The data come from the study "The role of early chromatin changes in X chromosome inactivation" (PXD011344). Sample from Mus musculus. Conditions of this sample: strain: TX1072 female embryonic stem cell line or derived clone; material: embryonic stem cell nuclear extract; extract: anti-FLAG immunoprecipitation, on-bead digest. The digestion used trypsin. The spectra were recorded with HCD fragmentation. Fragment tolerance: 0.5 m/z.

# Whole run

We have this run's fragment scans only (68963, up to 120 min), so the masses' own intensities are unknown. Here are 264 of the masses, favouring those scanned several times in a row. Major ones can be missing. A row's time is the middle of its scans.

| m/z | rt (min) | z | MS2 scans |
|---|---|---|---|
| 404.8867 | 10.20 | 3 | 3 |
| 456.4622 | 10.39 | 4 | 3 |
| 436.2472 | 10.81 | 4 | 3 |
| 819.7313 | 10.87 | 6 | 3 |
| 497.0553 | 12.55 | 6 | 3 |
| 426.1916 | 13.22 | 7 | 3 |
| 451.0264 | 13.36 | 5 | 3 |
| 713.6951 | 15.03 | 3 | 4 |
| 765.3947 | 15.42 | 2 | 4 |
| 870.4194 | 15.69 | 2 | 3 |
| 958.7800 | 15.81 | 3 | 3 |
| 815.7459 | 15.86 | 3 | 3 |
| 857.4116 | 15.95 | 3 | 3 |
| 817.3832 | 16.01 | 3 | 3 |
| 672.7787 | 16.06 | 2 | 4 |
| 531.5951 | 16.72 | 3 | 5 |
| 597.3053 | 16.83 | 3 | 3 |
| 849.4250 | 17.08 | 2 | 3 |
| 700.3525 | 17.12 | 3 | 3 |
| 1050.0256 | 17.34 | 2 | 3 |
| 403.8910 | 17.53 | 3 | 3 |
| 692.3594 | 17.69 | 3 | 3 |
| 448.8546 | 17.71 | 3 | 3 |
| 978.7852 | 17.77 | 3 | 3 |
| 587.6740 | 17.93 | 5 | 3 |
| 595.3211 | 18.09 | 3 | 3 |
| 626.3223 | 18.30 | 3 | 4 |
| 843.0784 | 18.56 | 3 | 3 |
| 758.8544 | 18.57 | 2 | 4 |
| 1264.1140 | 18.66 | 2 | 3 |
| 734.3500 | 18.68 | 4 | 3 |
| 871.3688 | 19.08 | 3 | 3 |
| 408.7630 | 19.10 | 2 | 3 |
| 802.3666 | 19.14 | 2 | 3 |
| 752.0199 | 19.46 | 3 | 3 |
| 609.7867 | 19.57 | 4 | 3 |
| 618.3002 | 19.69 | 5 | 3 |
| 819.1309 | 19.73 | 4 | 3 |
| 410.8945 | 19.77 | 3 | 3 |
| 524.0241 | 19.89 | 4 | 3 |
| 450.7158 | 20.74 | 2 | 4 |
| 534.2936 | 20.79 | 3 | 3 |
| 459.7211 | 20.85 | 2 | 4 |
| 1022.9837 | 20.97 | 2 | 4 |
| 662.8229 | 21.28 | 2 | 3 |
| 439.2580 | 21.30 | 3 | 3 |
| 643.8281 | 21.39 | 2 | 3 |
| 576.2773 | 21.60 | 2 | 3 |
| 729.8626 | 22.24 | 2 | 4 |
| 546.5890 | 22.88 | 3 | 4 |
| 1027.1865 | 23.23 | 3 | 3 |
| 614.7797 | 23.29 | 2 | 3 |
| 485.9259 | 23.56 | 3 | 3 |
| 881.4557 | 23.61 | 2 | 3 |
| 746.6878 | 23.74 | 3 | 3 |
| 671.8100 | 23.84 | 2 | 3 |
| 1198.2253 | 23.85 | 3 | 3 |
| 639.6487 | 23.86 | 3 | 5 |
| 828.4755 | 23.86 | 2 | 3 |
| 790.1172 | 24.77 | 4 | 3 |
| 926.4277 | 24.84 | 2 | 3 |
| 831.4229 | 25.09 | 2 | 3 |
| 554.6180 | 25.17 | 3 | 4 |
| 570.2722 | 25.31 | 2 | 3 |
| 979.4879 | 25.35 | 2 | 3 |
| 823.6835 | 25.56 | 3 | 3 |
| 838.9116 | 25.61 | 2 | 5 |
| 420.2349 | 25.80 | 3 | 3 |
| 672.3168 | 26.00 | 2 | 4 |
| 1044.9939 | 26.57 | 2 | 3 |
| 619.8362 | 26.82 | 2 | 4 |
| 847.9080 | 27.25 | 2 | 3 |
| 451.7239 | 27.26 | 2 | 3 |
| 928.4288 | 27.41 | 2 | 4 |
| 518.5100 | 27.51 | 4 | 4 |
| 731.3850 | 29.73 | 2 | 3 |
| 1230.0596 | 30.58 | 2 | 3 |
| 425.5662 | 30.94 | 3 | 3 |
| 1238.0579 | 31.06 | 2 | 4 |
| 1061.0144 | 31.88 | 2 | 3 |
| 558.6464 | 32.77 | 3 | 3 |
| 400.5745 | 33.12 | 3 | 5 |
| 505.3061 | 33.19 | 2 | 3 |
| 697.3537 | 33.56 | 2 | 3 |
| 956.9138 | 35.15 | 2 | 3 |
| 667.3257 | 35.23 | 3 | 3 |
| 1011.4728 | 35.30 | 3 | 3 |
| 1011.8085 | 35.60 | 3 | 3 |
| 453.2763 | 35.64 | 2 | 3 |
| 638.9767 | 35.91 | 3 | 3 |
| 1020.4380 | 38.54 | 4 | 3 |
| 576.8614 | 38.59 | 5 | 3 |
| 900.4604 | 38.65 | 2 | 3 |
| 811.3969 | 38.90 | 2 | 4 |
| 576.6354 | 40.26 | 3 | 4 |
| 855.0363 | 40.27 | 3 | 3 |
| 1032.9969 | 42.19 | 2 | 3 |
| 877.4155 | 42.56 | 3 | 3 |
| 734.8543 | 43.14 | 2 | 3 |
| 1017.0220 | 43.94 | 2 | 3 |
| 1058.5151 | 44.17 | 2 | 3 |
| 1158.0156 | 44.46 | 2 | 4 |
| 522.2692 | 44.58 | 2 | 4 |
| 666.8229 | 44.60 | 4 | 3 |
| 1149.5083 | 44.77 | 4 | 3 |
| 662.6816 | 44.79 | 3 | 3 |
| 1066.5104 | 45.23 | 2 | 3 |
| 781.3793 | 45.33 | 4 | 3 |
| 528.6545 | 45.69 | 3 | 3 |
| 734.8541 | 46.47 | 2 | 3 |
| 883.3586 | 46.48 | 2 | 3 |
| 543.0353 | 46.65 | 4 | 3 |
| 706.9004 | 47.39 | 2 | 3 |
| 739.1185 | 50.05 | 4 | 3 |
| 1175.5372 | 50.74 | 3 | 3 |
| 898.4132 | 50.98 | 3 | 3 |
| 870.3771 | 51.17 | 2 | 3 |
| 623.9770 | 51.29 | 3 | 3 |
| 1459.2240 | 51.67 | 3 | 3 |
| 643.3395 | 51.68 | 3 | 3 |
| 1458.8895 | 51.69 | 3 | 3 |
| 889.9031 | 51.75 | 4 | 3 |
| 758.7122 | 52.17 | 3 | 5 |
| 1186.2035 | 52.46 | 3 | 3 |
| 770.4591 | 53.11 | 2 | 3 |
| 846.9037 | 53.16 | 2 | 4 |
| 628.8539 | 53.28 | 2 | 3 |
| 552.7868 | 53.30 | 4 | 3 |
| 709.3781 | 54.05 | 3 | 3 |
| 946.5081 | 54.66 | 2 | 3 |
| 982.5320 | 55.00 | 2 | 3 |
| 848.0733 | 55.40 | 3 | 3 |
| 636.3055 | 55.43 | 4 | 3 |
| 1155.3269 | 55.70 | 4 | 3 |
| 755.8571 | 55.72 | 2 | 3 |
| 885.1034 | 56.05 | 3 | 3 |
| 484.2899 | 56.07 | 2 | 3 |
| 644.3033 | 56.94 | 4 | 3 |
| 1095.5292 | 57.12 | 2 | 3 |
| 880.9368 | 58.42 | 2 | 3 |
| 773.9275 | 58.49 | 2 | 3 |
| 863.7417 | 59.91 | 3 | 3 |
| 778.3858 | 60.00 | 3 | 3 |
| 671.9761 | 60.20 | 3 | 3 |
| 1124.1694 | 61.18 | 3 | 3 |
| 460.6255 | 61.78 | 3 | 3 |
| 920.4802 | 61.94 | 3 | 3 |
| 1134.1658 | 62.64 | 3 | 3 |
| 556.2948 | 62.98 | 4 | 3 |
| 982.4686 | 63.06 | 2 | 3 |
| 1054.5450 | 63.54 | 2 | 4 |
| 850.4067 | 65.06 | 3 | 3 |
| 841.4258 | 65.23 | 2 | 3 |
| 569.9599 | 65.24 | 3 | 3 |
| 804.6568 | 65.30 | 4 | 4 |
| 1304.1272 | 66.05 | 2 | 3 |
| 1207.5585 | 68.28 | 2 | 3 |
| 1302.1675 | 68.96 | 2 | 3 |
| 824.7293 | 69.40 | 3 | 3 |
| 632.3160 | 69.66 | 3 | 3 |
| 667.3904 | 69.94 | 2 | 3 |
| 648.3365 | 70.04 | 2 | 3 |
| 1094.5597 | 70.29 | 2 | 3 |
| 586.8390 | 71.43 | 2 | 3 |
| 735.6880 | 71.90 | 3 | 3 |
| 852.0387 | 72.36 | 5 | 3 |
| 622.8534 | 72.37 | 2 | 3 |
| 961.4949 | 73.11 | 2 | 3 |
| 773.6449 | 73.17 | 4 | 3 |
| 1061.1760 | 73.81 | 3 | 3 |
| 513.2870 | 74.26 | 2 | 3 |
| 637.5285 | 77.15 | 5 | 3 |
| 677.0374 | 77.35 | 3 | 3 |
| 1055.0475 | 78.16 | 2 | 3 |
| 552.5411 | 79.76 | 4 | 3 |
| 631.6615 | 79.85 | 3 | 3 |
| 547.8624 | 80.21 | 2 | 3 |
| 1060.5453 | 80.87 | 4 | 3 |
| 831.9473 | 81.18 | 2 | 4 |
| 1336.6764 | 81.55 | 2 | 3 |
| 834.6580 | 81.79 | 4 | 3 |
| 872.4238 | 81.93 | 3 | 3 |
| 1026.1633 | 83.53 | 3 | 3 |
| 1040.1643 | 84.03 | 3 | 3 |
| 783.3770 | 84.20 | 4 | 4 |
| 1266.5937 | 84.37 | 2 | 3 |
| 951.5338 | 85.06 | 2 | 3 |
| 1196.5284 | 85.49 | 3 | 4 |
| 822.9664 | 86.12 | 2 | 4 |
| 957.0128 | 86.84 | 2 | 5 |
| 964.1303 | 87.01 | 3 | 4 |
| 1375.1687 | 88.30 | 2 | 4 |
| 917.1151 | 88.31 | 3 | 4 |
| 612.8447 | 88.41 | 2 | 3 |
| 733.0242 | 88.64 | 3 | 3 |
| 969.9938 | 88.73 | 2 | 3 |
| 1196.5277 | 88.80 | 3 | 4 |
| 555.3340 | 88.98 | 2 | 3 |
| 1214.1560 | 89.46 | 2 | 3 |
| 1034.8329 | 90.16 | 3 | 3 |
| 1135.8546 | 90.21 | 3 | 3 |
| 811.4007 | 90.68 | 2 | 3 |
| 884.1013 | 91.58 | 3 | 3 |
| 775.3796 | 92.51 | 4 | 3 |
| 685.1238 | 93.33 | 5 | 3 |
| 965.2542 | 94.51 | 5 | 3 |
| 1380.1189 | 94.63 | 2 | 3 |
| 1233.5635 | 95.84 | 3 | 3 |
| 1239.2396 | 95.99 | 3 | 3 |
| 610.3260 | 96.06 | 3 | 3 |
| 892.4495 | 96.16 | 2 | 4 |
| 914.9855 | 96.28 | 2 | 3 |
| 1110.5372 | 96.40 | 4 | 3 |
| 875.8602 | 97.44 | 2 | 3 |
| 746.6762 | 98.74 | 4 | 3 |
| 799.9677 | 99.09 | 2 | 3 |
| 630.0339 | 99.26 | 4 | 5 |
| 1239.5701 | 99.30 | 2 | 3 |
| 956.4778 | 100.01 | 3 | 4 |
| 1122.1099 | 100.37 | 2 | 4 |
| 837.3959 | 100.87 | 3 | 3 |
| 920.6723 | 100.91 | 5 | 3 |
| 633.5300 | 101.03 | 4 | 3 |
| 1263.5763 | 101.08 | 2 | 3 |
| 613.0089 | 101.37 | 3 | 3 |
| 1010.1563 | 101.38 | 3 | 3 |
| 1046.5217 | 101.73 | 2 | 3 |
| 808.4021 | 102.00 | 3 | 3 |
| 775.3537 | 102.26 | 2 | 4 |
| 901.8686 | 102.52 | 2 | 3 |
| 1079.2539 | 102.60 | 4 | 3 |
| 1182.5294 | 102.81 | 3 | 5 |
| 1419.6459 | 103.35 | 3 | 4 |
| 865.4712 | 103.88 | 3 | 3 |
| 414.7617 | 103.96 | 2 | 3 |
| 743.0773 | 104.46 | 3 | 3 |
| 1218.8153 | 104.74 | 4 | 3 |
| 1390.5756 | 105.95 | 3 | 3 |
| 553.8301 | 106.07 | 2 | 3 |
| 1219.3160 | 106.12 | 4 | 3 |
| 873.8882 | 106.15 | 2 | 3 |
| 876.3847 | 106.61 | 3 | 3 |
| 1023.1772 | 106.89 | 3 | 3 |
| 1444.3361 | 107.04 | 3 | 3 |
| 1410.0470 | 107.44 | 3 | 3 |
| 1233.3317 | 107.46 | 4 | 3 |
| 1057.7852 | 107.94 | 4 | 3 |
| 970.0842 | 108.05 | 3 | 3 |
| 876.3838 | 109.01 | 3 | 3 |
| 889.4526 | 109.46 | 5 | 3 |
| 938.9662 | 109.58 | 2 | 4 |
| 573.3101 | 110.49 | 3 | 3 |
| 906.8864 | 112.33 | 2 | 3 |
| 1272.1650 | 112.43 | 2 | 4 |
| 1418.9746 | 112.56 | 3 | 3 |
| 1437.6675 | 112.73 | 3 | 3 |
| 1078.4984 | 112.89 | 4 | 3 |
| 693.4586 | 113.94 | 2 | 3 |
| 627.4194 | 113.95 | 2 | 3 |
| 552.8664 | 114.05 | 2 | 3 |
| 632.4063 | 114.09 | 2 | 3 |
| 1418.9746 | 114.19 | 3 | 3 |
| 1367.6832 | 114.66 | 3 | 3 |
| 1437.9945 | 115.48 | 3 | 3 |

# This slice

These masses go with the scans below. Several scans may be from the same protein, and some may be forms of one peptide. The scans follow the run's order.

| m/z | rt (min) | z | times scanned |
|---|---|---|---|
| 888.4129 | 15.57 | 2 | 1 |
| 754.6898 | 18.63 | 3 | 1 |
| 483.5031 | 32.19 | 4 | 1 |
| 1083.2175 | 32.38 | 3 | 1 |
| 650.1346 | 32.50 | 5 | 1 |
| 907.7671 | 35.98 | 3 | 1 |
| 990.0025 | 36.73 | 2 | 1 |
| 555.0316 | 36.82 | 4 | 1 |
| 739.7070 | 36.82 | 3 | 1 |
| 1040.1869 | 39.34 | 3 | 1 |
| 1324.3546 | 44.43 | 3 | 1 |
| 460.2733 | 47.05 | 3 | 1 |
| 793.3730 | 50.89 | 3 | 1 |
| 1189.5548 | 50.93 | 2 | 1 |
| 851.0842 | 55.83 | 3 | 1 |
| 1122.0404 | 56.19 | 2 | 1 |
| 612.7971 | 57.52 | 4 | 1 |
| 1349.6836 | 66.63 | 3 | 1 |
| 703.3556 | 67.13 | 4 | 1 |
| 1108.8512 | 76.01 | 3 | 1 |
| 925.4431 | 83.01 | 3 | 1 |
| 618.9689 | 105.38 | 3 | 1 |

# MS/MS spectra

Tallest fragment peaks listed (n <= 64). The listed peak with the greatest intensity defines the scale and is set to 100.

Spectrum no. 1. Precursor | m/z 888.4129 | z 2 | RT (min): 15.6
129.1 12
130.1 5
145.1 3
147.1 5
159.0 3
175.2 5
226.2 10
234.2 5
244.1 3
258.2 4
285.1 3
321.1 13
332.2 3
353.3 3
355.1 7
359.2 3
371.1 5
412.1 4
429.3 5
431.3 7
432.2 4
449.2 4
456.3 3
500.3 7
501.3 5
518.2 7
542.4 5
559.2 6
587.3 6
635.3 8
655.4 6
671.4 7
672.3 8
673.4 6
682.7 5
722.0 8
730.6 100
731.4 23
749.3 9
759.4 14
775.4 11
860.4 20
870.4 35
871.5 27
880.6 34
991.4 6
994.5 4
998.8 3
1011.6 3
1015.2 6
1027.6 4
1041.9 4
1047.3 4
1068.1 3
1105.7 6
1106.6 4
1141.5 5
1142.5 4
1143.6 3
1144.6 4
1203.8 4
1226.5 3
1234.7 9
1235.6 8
Assignments: {"y1 +K": 147.1, "y2 +S": 234.2, "y3 +S": 321.1, "y4 +Q": 449.2, "y5 +W": 635.3, "y6 +N": 749.3, "y8 +IE": 991.4, "y9 +N": 1105.7, "y10 +E": 1234.7, "y12 2+ +PK": 730.6, "b2 +SG": 145.1, "b6": 542.4, "b7 +E": 671.4, "b10 +NIE": 1027.6, "b11 +N": 1141.5, "y1-H2O": 129.1, "y4-H2O": 431.3, "y7-H2O": 860.4, "a9": 870.4, "W immonium": 159.0, "y9 M+1": 1106.6, "b11 M+1": 1142.5, "y10 M+1": 1235.6}
Sequence: SGGDPKENIENWQSSK
Confidence: almost certain

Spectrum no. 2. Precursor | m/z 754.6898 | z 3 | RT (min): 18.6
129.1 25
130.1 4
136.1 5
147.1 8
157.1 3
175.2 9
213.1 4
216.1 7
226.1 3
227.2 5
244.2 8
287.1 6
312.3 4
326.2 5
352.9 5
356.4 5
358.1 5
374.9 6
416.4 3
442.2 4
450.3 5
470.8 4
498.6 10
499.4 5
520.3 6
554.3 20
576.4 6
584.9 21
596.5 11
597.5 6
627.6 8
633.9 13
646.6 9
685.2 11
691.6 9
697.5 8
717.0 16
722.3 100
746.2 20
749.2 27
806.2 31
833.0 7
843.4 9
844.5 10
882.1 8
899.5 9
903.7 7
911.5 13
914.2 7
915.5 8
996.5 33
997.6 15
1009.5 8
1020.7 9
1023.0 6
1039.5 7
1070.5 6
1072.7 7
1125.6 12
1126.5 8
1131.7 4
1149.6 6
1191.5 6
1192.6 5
Assignments: {"y1 +R": 175.2, "y4 +SST": 450.3, "y8": 899.5, "y9 +P": 996.5, "y9 2+": 498.6, "y10 +E": 1125.6, "y11 2+ +K": 627.6, "y14 2+ +PPY": 806.2, "b8": 1009.5, "y1-H2O": 157.1, "b6-H3PO4 2+": 326.2, "b7-H3PO4 2+": 374.9, "b8-H3PO4": 911.5, "b9-H3PO4": 1039.5, "b9-H3PO4 2+": 520.3, "b10-H3PO4 2+": 584.9, "b12-H2O 2+": 717.0, "a1": 129.1, "b5-H3PO4 or y10-H2O 2+": 554.3, "p-H3PO4 3+": 722.3, "Y immonium": 136.1, "y9 M+1": 997.6, "y10 M+1": 1126.5}
Sequence: RQSIS[+79.9663]PPYKEPSAYQSSTR
Confidence: more likely than not
Alternatives: RQS[+79.9663]ISPPYKEPSAYQSSTR [less likely]

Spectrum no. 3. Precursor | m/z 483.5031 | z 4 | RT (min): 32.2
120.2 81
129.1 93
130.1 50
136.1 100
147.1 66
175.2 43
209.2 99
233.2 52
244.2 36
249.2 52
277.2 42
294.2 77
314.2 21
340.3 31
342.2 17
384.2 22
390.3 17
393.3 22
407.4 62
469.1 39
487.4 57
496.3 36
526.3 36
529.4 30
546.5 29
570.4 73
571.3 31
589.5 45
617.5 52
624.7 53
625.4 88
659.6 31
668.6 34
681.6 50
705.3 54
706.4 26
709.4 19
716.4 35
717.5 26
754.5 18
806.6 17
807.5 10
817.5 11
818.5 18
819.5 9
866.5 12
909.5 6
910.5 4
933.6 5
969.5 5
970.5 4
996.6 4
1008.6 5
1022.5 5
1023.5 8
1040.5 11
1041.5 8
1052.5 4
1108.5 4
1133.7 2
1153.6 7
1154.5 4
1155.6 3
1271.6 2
Assignments: {"y1 +K": 147.1, "y2 +F": 294.2, "y3 +L": 407.4, "y4 +Y": 570.4, "y5 2+ +L": 342.2, "y6 +A": 754.5, "y8 +LE": 996.6, "y9 +H": 1133.7, "b2 +AH": 209.2, "b3 +M": 340.3, "b4 +E": 469.1, "b10 2+": 589.5, "b10 3+": 393.3, "b11 2+ +A": 624.7, "b12 2+ +L": 681.6, "y1-H2O": 129.1, "y3-NH3": 390.3, "y7-NH3": 866.5, "F immonium": 120.2, "Y immonium": 136.1, "y4 M+1": 571.3}
Sequence: AHMESNKHLEALYLFK
Confidence: almost certain

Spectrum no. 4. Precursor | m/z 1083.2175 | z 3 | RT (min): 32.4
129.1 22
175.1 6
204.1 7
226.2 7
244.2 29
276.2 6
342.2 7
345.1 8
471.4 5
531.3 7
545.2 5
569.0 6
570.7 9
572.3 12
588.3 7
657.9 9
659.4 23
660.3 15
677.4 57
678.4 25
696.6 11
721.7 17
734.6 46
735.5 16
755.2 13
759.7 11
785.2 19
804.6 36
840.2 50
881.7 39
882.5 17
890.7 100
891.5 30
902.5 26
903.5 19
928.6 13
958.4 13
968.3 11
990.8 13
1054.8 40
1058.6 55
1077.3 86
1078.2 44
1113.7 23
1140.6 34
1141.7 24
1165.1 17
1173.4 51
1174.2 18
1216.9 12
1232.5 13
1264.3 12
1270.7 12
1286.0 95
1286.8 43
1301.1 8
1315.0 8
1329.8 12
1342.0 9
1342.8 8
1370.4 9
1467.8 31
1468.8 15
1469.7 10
Assignments: {"y2 +PK": 244.2, "y3 +T": 345.1, "y5 +QV": 572.3, "y8 +LKD": 928.6, "y10 +PD": 1140.6, "y13 +PTE": 1467.8, "y13 2+": 734.6, "y23 2+": 1173.4, "y25 2+ +PQ": 1286.0, "y26 2+ +I": 1342.0, "b2 +KF": 276.2, "b6": 677.4, "b8 +PQ": 902.5, "b10 2+ +PH": 569.0, "b16 2+": 804.6, "b17 2+ +A": 840.2, "b18 2+ +T": 890.7, "b24 2+": 1216.9, "b28 3+": 968.3, "y1-H2O": 129.1, "y2-H2O": 226.2, "b6-H2O": 659.4, "b18-H2O 2+": 881.7, "b6 M+1": 678.4, "y10 M+1": 1141.7, "y13 M+1": 1468.8}
Sequence: KFSNSIPQPHAGNSAAATPTEPDLKDQVTPK isolated at M+1
Confidence: about even
Alternatives: KFSNSIPQPHAGN[+0.9840]SAAATPTEPDLKDQVTPK [less likely]; KFSNSIPQ[+0.9840]PHAGNSAAATPTEPDLKDQVTPK [less likely]

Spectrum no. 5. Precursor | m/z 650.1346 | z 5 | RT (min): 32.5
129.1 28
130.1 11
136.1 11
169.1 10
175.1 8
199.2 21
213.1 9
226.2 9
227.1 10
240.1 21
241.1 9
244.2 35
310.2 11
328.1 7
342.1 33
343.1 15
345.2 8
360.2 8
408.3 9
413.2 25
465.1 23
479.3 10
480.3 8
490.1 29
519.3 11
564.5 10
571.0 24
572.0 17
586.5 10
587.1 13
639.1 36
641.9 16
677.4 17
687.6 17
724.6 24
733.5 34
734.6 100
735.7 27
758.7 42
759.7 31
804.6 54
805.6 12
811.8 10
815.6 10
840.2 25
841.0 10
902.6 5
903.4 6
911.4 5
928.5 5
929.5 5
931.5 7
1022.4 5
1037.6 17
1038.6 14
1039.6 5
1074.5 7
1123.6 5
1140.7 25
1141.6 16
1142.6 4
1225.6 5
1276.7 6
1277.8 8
Assignments: {"y2 +PK": 244.2, "y3 +T": 345.2, "y7": 815.6, "y7 2+": 408.3, "y8 +L": 928.5, "y8 2+": 465.1, "y10 +PD": 1140.7, "y13 2+ +PTE": 734.6, "b6": 677.4, "b8 +PQ": 902.6, "b14 2+": 733.5, "b16 2+ +AA": 804.6, "b17 2+ +A": 840.2, "y1-H2O": 129.1, "y2-H2O": 226.2, "y2-NH3": 227.1, "y3-NH3": 328.1, "y10-NH3": 1123.6, "y25-H2O 2+": 1276.7, "y10 2+ or y16 3+": 571.0, "y10 M+1": 1141.6}
Sequence: KFSNSIPQPHAGNSAAATPTEPDLKDQVTPK
Confidence: almost certain

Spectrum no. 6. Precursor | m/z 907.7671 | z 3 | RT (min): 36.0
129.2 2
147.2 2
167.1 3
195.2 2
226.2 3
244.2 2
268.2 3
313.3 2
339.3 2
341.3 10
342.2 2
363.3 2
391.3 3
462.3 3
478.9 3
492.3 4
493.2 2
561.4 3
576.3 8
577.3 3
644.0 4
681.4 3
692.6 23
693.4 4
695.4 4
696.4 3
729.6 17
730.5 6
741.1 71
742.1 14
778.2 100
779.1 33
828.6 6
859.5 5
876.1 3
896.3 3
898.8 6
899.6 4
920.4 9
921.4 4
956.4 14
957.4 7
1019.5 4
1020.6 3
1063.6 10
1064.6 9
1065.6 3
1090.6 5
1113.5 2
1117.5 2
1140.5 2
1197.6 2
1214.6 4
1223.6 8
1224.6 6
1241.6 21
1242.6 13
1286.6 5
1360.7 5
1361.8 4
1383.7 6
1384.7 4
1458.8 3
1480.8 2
Assignments: {"y1 +K": 147.2, "y6": 576.3, "y10": 920.4, "y11 +V": 1019.5, "y12 +A": 1090.6, "y14 +PV": 1286.6, "y14 2+": 644.0, "y15 +P": 1383.7, "y15 2+": 692.6, "y16 +P": 1480.8, "y16 2+": 741.1, "b10": 956.4, "b10 2+": 478.9, "b12 +PS": 1140.5, "b13 +T": 1241.6, "b13-H2O": 1223.6, "y6 M+1": 577.3, "y10 M+1": 921.4, "b10 M+1": 957.4, "y11 M+1": 1020.6, "b13 M+1": 1242.6, "y15 M+1": 1384.7}
Sequence: AGGPKPCSEEPSTPPPVAVGTGEPGGSMK
Confidence: highly likely

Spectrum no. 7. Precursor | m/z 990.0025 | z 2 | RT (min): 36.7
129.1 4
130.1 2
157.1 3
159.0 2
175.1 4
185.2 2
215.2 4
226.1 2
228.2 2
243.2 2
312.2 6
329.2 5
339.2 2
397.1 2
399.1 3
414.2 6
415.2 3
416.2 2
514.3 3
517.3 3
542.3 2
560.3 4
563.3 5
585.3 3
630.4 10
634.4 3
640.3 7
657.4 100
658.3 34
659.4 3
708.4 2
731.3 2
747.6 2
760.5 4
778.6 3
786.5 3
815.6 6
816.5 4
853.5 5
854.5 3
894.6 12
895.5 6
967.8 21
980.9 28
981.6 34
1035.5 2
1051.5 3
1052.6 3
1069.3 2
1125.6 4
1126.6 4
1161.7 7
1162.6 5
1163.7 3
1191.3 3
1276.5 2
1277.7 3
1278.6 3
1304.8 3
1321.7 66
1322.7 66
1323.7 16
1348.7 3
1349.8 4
Assignments: no assignments
Sequence: no reliable match

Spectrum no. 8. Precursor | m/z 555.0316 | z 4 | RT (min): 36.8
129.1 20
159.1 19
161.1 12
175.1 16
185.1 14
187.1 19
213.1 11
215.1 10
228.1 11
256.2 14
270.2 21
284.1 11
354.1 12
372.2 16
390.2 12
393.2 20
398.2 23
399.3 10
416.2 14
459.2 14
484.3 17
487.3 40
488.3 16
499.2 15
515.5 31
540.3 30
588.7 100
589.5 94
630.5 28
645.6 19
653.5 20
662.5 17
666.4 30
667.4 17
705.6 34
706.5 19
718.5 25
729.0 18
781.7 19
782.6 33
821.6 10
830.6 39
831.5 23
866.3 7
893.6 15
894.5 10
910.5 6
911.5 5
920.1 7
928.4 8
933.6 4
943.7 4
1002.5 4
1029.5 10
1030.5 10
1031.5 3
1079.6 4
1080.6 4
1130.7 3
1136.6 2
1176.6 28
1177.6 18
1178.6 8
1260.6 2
Assignments: {"y1 +R": 175.1, "y5": 666.4, "y7 +NL": 893.6, "y8 +W": 1079.6, "y9 +P": 1176.6, "y9 2+": 588.7, "y10 2+ +L": 645.6, "y13 2+ +GDT": 781.7, "y14 2+ +P": 830.6, "y15 2+ +A": 866.3, "b5": 390.2, "b6 +P": 487.3, "b11": 928.4, "y14-H2O 2+": 821.6, "b5-H2O": 372.2, "b11-H2O": 910.5, "a6": 459.2, "y8 2+ or b7-H2O": 540.3, "W immonium": 159.1, "b6 M+1": 488.3, "y7 M+1": 894.5, "y9 M+1": 1177.6}
Sequence: SGSASPAPGDTLPWNLPKHER
Confidence: almost certain

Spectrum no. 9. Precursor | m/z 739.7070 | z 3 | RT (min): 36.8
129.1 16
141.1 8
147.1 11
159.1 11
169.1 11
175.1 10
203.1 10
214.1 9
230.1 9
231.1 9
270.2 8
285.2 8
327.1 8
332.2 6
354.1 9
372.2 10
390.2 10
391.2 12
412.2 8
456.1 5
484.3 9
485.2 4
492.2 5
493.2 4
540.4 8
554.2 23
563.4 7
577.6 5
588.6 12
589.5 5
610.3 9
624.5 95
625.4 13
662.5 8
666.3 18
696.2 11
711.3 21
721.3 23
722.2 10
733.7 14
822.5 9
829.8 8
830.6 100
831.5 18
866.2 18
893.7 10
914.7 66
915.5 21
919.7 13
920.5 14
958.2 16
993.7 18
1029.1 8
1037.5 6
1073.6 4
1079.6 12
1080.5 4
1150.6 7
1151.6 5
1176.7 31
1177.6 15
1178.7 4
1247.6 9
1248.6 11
The same neutral mass as scan 8, at another charge and at about the same time. Shared peaks include that scan's b5, y1, y5, y7, y8, y9, y14 2+ and y15 2+.
Assignments: {"y1 +R": 175.1, "y5": 666.3, "y7 +NL": 893.7, "y8 +W": 1079.6, "y8 2+": 540.4, "y9 +P": 1176.7, "y11 2+ +TL": 696.2, "y14 2+ +PGD": 830.6, "y14 3+": 554.2, "y15 2+ +A": 866.2, "y16 2+ +P": 914.7, "y16 3+": 610.3, "y17 2+ +S": 958.2, "y18 2+ +A": 993.7, "y19 2+ +S": 1037.5, "b5": 390.2, "b3-H2O": 214.1, "b5-H2O": 372.2, "b4-H2O or y4 2+": 285.2, "p-H2O 3+": 733.7, "W immonium": 159.1, "y8 M+1": 1080.5, "y9 M+1": 1177.6}
Sequence: SGSASPAPGDTLPWNLPKHER
Confidence: almost certain

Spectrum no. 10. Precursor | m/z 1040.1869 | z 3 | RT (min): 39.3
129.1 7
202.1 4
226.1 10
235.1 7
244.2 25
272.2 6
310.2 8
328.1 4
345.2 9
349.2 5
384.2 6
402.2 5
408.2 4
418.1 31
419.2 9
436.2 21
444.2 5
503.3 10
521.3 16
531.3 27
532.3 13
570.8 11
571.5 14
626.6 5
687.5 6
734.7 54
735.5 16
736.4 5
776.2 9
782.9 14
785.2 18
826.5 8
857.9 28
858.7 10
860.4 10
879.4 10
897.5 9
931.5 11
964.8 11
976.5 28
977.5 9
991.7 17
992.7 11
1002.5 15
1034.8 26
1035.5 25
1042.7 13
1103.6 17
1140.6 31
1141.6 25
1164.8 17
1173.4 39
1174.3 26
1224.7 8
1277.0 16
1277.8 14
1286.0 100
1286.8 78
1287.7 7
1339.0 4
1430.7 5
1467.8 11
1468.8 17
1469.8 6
Against scan 5, the neutral mass is about 128.10 Da lighter. Recurring here: that scan's y2, y3, y10 and y13 2+. Moved by the same mass, divided by the ion's charge: that scan's b17 2+ to 776.2 (b16 2+ here), y7 to 687.5 (y6 here).
Assignments: {"y2 +PK": 244.2, "y3 +T": 345.2, "y4 +V": 444.2, "y6 +DQ": 687.5, "y10": 1140.6, "y10 2+": 570.8, "y13 +PTE": 1467.8, "y13 2+": 734.7, "y14 2+ +T": 785.2, "y23 2+": 1173.4, "y25 2+ +PQ": 1286.0, "b2 +FS": 235.1, "b3 +N": 349.2, "b4 +S": 436.2, "b16 2+": 776.2, "b17 2+ +T": 826.5, "y1-H2O": 129.1, "y2-H2O": 226.1, "y3-NH3": 328.1, "b4-H2O": 418.1, "b5-H2O": 531.3, "a5": 521.3, "y10 M+1": 1141.6}
Sequence: FSNSIPQPHAGNSAAATPTEPDLKDQVTPK
Confidence: highly likely

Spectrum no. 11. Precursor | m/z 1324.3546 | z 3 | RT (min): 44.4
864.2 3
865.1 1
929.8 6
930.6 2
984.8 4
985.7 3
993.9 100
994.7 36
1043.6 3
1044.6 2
Assignments: no assignments
Sequence: ETSAVAEAQKLMVQAADLLSAIHTSLHHGIQAQNGTTK isolated at M+1
Confidence: about even

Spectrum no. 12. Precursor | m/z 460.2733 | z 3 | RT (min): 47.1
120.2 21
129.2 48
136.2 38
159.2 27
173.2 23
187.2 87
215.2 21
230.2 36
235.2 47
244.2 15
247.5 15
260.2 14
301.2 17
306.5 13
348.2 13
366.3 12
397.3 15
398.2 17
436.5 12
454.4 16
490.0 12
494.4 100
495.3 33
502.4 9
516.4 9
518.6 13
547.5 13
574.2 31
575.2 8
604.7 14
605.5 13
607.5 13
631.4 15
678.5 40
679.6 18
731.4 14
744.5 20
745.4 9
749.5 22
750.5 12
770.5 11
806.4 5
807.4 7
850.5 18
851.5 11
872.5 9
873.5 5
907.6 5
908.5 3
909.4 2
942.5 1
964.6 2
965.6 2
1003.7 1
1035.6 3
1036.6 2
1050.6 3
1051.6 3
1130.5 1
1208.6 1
Assignments: {"y2 +LK": 260.2, "y3 +H": 397.3, "y4 +P": 494.4, "y5 +I": 607.5, "y6 +A": 678.5, "y7 +A": 749.5, "y8 +T": 850.5, "y10 +SI": 1050.6, "b2 +TQ": 230.2, "y1-H2O": 129.2, "b4-H2O": 398.2, "a3": 301.2, "p-H2O 3+": 454.4, "y4 M+1": 495.3, "y6 M+1": 679.6, "y7 M+1": 750.5, "y8 M+1": 851.5}
Sequence: TQVSITAAIPHLK
Confidence: almost certain

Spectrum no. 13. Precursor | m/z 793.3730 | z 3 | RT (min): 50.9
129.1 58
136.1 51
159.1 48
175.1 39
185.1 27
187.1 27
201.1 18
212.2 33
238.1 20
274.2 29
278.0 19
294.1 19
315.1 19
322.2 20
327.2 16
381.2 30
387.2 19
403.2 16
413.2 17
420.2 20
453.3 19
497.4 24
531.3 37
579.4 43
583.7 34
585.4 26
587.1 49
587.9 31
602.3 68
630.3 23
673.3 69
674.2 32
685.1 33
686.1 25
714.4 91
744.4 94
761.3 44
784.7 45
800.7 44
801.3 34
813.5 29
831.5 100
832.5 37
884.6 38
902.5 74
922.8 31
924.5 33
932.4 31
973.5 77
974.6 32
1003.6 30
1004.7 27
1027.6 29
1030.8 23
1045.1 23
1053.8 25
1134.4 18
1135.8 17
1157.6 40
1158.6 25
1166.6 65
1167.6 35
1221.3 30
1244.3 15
Assignments: {"y1 +R": 175.1, "y2 +V": 274.2, "y3 +E": 403.2, "y4 +Q": 531.3, "y5 +A": 602.3, "y6 +A": 673.3, "y7 +A": 744.4, "y8 +S": 831.5, "y9 +A": 902.5, "y10 +A": 973.5, "y12 +PS": 1157.6, "y12 2+": 579.4, "y14 2+ +PN": 685.1, "y22 2+": 1045.1, "b2 +SV": 187.1, "b4 +CP": 387.2, "b21 2+": 924.5, "y5-NH3": 585.4, "y8-H2O": 813.5, "a2": 159.1, "y6 M+1": 674.2, "y8 M+1": 832.5, "y10 M+1": 974.6, "y12 M+1": 1158.6}
Sequence: SVCPGTSGFSSPNPSAASAAAQEVR
Confidence: almost certain

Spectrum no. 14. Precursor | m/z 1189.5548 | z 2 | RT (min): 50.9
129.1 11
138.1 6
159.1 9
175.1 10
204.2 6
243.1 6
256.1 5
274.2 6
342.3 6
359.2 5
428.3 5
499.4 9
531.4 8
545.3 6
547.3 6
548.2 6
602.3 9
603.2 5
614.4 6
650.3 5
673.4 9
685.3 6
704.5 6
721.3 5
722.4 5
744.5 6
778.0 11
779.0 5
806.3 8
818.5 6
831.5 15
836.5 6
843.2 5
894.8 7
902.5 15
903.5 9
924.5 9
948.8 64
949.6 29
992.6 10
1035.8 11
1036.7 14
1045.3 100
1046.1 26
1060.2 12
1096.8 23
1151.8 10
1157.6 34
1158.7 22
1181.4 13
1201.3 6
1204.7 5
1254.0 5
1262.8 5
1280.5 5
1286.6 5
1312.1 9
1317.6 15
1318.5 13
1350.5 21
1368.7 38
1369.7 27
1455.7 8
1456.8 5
The same neutral mass as scan 13, in a different charge state and at about the same time. Shared peaks include scan 13's y4, y5, y6, y7, y8, y9, y12 and y22 2+.
Assignments: {"y1 +R": 175.1, "y2 +V": 274.2, "y4 +QE": 531.4, "y5 +A": 602.3, "y6 +A": 673.4, "y7 +A": 744.5, "y8 +S": 831.5, "y9 +A": 902.5, "y12 +PSA": 1157.6, "y14 +PN": 1368.7, "y15 +S": 1455.7, "y22 2+": 1045.3, "y23 2+ +C": 1096.8, "b6": 545.3, "y2-H2O": 256.1, "b7-H2O": 614.4, "b9-H2O": 818.5, "b11-H2O": 992.6, "b13-NH3": 1204.7, "a2": 159.1, "a4": 359.2, "p-NH3 2+": 1181.4, "y9 M+1": 903.5, "y12 M+1": 1158.7, "y14 M+1": 1369.7, "y15 M+1": 1456.8}
Sequence: SVCPGTSGFSSPNPSAASAAAQEVR
Confidence: almost certain

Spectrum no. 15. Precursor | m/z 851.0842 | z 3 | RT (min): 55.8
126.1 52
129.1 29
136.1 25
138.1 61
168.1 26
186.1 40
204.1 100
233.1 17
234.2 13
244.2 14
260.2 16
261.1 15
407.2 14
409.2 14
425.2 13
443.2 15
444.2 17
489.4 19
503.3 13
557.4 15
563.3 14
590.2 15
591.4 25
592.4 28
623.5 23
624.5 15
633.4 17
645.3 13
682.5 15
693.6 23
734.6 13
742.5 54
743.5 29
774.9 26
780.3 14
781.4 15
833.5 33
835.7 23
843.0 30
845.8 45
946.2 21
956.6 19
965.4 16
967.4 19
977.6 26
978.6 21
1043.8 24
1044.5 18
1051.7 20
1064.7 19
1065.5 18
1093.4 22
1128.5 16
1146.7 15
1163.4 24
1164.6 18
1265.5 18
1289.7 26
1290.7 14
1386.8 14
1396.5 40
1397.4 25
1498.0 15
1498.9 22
Assignments: {"y9": 977.6, "y9 2+": 489.4, "y10 +S": 1064.7, "y12 +PQ": 1289.7, "y12 2+": 645.3, "y13 +P": 1386.8, "y14 2+ +P": 742.5, "y1-H2O": 129.1, "a2": 233.1, "Y immonium": 136.1, "y12 M+1": 1290.7}
Sequence: EMSDLNKYSPPPQSPELYVAASK
Confidence: highly likely

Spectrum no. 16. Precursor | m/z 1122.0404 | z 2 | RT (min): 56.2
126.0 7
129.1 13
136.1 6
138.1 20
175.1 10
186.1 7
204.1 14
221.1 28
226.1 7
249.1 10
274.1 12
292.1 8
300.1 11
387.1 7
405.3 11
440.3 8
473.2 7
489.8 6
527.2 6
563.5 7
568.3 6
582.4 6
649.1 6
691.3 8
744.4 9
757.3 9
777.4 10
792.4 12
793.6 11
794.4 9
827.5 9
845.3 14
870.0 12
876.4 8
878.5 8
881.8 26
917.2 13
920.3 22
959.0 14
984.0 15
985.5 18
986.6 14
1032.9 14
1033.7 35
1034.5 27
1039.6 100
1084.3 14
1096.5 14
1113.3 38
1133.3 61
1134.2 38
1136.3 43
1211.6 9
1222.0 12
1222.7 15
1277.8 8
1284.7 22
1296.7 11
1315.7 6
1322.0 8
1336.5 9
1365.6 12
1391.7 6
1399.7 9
Assignments: {"y1 +R": 175.1, "y8": 777.4, "y9 +V": 876.4, "y13": 1284.7, "y14 +D": 1399.7, "y17 2+ +YYL": 920.3, "y18 2+ +Q": 984.0, "b3 +LYQ": 405.3, "b4 +Y": 568.3, "b8": 1096.5, "b3-H2O": 387.1, "b6-NH3": 827.5, "a2": 249.1, "p-H2O 2+": 1113.3, "Y immonium": 136.1}
Sequence: LYQYYLDHLTGVGNSTEGGR
Confidence: almost certain

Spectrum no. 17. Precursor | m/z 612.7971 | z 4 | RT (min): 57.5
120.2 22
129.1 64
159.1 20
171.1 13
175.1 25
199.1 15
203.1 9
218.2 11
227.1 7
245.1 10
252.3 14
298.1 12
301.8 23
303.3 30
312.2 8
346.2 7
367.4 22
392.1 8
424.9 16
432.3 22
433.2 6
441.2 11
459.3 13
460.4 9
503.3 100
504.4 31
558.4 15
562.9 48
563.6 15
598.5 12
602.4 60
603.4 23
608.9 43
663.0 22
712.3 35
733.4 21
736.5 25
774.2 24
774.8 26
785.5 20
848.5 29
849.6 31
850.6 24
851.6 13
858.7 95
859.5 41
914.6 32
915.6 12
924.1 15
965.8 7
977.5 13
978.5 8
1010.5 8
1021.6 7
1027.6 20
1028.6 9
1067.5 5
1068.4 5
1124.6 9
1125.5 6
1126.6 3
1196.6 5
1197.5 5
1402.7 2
Assignments: no assignments
Sequence: no peptide assigned

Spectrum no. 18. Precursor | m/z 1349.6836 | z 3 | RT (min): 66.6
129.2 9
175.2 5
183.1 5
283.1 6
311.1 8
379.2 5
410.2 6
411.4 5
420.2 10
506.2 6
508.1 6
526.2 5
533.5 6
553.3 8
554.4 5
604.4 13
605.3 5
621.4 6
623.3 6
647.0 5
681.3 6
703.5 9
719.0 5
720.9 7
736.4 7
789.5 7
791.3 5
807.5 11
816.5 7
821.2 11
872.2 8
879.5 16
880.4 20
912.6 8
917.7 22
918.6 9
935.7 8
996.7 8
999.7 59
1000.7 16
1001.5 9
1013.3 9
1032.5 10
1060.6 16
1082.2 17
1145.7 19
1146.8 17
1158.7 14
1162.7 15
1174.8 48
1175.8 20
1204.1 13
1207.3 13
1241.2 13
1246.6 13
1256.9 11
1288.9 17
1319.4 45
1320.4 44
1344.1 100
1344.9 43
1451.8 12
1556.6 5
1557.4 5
Assignments: {"y1 +R": 175.2, "y3 +NM": 420.2, "y4 +L": 533.5, "y5 +A": 604.4, "y6 +V": 703.5, "y7 +I": 816.5, "y8 +T": 917.7, "y18 2+": 996.7, "y20 2+ +GN": 1082.2, "b2 +FY": 311.1, "b4 +TN": 526.2, "b5 +P": 623.3, "b6 +I": 736.4, "b7 +A": 807.5, "b10 +KPI": 1145.7, "b7-H2O": 789.5, "a2": 283.1, "y28-H2O 3+ or b28-H2O 3+": 999.7, "y9 or b9": 1032.5, "y8 M+1": 918.6, "b10 M+1": 1146.8}
Sequence: FYTNPIAKPIPQTPESVGNKNNSSSNVEDTIVALNMR isolated at M+1
Confidence: about even
Alternatives: FYTNPIAKPIPQTPESVGN[+0.9840]KNNSSSNVEDTIVALNMR [less likely]; FYTNPIAKPIPQTPESVGNKN[+0.9840]NSSSNVEDTIVALNMR [less likely]; FYTNPIAKPIPQTPESVGNKNN[+0.9840]SSSNVEDTIVALNMR [less likely]

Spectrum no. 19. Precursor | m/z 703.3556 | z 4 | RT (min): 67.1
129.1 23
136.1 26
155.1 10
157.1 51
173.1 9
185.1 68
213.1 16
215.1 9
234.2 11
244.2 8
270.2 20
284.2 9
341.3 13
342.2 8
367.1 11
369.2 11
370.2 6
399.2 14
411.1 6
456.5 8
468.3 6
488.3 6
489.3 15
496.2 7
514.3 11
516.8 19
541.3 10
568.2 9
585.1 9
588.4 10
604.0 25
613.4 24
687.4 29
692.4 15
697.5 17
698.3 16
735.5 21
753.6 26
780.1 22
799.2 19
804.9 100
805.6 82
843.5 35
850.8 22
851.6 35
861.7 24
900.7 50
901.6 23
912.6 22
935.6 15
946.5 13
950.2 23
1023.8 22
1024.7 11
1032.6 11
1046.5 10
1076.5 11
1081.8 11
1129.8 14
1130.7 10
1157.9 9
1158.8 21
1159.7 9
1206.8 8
Assignments: {"y2 +SK": 234.2, "y8": 805.6, "y10 +LK": 1046.5, "y17 2+": 900.7, "y18 2+ +V": 950.2, "y19 2+ +F": 1023.8, "y21 2+ +PD": 1129.8, "y21 3+": 753.6, "y23 2+ +PG": 1206.8, "y23 3+": 804.9, "y24 3+ +D": 843.5, "b2 +AL": 185.1, "b3 +V": 284.2, "b4 +D": 399.2, "b5 +P": 496.2, "b9": 912.6, "a2": 157.1}
Sequence: ALVDPGPDFVVCDEGHILKNEASAVSK
Confidence: almost certain

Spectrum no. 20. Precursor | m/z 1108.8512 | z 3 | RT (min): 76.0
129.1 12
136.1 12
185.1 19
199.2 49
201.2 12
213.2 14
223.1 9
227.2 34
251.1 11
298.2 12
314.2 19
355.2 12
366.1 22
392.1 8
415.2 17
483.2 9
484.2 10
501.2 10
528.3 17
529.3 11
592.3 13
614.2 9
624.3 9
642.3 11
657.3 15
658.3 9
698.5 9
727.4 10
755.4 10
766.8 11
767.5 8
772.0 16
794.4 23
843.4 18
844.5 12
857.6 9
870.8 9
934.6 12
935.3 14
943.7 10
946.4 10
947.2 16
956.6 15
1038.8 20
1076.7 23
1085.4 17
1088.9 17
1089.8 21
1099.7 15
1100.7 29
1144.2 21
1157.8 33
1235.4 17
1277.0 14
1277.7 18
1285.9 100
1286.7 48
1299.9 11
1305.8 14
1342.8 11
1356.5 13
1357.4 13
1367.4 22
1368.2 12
Assignments: {"y3 +HMK": 415.2, "y4 +L": 528.3, "y5 +E": 657.3, "y6 +W": 843.4, "y7 +L": 956.6, "y8 +E": 1085.4, "y10 +EQ": 1342.8, "y19 2+": 1157.8, "y22 2+ +PSA": 1285.9, "y23 2+ +Y": 1367.4, "b2 +LI": 227.2, "b3 +S": 314.2, "b5 +YD": 592.3, "b6 +Y": 755.4, "b17 2+": 934.6, "y1-H2O": 129.1, "a2": 199.2, "Y immonium": 136.1, "y6 M+1": 844.5}
Sequence: LISYDYPSAVQSQTGEQDEQELWELHMK
Confidence: highly likely

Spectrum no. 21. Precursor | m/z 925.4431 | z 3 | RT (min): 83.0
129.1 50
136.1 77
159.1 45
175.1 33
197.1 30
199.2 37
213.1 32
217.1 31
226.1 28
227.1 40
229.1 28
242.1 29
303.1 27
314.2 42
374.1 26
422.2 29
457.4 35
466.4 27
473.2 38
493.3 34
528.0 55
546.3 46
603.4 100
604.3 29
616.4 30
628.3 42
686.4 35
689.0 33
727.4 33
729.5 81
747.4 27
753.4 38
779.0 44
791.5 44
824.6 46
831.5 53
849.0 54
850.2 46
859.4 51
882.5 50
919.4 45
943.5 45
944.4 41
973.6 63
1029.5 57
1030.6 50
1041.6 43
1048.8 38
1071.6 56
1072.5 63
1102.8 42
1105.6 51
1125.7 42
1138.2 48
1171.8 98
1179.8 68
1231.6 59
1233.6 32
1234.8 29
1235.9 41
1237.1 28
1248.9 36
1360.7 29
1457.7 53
Assignments: {"y4": 422.2, "y5 +A": 493.3, "y7 +FI": 753.4, "y8 +E": 882.5, "y9 +F": 1029.5, "y11 +SD": 1231.6, "y11 2+": 616.4, "y12 +E": 1360.7, "y13 +P": 1457.7, "y13 2+": 729.5, "b2 +VP": 197.1, "b4 +PY": 457.4, "b4 2+": 229.1, "b9": 943.5, "b10 +E": 1072.5, "y1-H2O": 129.1, "Y immonium": 136.1}
Sequence: VPPYVNTATEASSPESDFEFIASSTK
Confidence: highly likely

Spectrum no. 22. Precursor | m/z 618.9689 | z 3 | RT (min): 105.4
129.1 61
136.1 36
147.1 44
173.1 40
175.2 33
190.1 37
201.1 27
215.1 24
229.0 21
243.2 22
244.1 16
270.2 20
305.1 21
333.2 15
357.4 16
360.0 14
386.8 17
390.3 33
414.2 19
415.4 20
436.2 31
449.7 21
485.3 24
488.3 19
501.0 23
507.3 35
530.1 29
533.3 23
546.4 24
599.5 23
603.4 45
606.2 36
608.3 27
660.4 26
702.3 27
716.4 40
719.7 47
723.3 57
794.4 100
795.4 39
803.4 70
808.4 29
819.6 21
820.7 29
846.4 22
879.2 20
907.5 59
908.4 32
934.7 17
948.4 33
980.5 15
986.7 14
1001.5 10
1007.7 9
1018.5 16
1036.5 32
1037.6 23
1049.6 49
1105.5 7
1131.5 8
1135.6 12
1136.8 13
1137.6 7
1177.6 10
Assignments: {"y2 +WK": 333.2, "y3 +G": 390.3, "y5 +SM": 608.3, "y6 +D": 723.3, "y7 +A": 794.4, "y8 +L": 907.5, "y9 +E": 1036.5, "y10 +V": 1135.6, "y13 2+ +FGV": 719.7, "b2 +SS": 175.2, "b8": 819.6, "b9 +E": 948.4, "y1-H2O": 129.1, "y9-H2O": 1018.5, "b3-H2O": 270.2, "b5-H2O": 546.4, "b6-H2O": 603.4, "b7-H2O": 702.3, "y1 or a2": 147.1, "y7 M+1": 795.4, "y8 M+1": 908.4, "y9 M+1": 1037.6}
Sequence: SSLEFGVVELADSMGWK
Confidence: almost certain

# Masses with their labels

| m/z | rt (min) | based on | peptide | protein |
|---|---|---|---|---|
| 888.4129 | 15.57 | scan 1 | SGGDPKENIENWQSSK | Pcf11 |
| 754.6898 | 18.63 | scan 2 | RQSIS[+79.9663]PPYKEPSAYQSSTR (site uncertain) | Cdk12 |
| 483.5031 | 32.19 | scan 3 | AHMESNKHLEALYLFK | Nup98 |
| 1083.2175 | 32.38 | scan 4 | KFSNSIPQPHAGNSAAATPTEPDLKDQVTPK isolated at M+1 (modification uncertain) | Nop2 |
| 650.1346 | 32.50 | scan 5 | KFSNSIPQPHAGNSAAATPTEPDLKDQVTPK | Nop2 |
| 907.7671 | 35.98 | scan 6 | AGGPKPCSEEPSTPPPVAVGTGEPGGSMK | Smtn |
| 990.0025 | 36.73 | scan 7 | not assigned | - |
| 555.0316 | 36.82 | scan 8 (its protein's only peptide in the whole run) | SGSASPAPGDTLPWNLPKHER | Dst (rests on one peptide) |
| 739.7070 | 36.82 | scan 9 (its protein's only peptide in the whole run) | SGSASPAPGDTLPWNLPKHER | Dst (rests on one peptide) |
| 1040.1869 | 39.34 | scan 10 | FSNSIPQPHAGNSAAATPTEPDLKDQVTPK | Nop2 |
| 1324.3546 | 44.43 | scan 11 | ETSAVAEAQKLMVQAADLLSAIHTSLHHGIQAQNGTTK isolated at M+1 (uncertain) | Naa35, if the peptide is right |
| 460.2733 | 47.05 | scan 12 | TQVSITAAIPHLK | Cdk12 |
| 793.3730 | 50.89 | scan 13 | SVCPGTSGFSSPNPSAASAAAQEVR | Cul4b |
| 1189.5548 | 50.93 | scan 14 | SVCPGTSGFSSPNPSAASAAAQEVR | Cul4b |
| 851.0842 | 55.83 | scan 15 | EMSDLNKYSPPPQSPELYVAASK | Naa35 |
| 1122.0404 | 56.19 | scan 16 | LYQYYLDHLTGVGNSTEGGR | Atrx |
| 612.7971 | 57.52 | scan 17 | not assigned | - |
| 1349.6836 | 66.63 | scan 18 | FYTNPIAKPIPQTPESVGNKNNSSSNVEDTIVALNMR isolated at M+1 (only a guess) | Nup98, if the peptide is right |
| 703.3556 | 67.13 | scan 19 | ALVDPGPDFVVCDEGHILKNEASAVSK | Atrx |
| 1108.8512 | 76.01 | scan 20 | LISYDYPSAVQSQTGEQDEQELWELHMK | Ofd1 |
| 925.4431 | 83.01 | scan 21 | VPPYVNTATEASSPESDFEFIASSTK | Ofd1 |
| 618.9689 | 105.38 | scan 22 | SSLEFGVVELADSMGWK | Recql4 |

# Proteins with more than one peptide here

- Scans 2 and 12: 2 peptides of Cyclin-dependent kinase 12 (Cdk12, Q14AX6). These scans cover residues 271-289 and 607-619 of its 1484 residues.
- Scans 4, 5 and 10: 2 peptides of 28S rRNA (cytosine-C(5))-methyltransferase (Nop2, Q922K7). These scans cover residues 571-601 of its 793 residues.
- Scans 16 and 19: 2 peptides of Transcriptional regulator ATRX (Atrx, Q61687). These scans cover residues 1692-1718 and 1831-1850 of its 2476 residues.
- Scans 20 and 21: 2 peptides of Centriole and centriolar satellite protein OFD1 (Ofd1, Q80Z25). These scans cover residues 608-633 and 872-899 of its 1017 residues.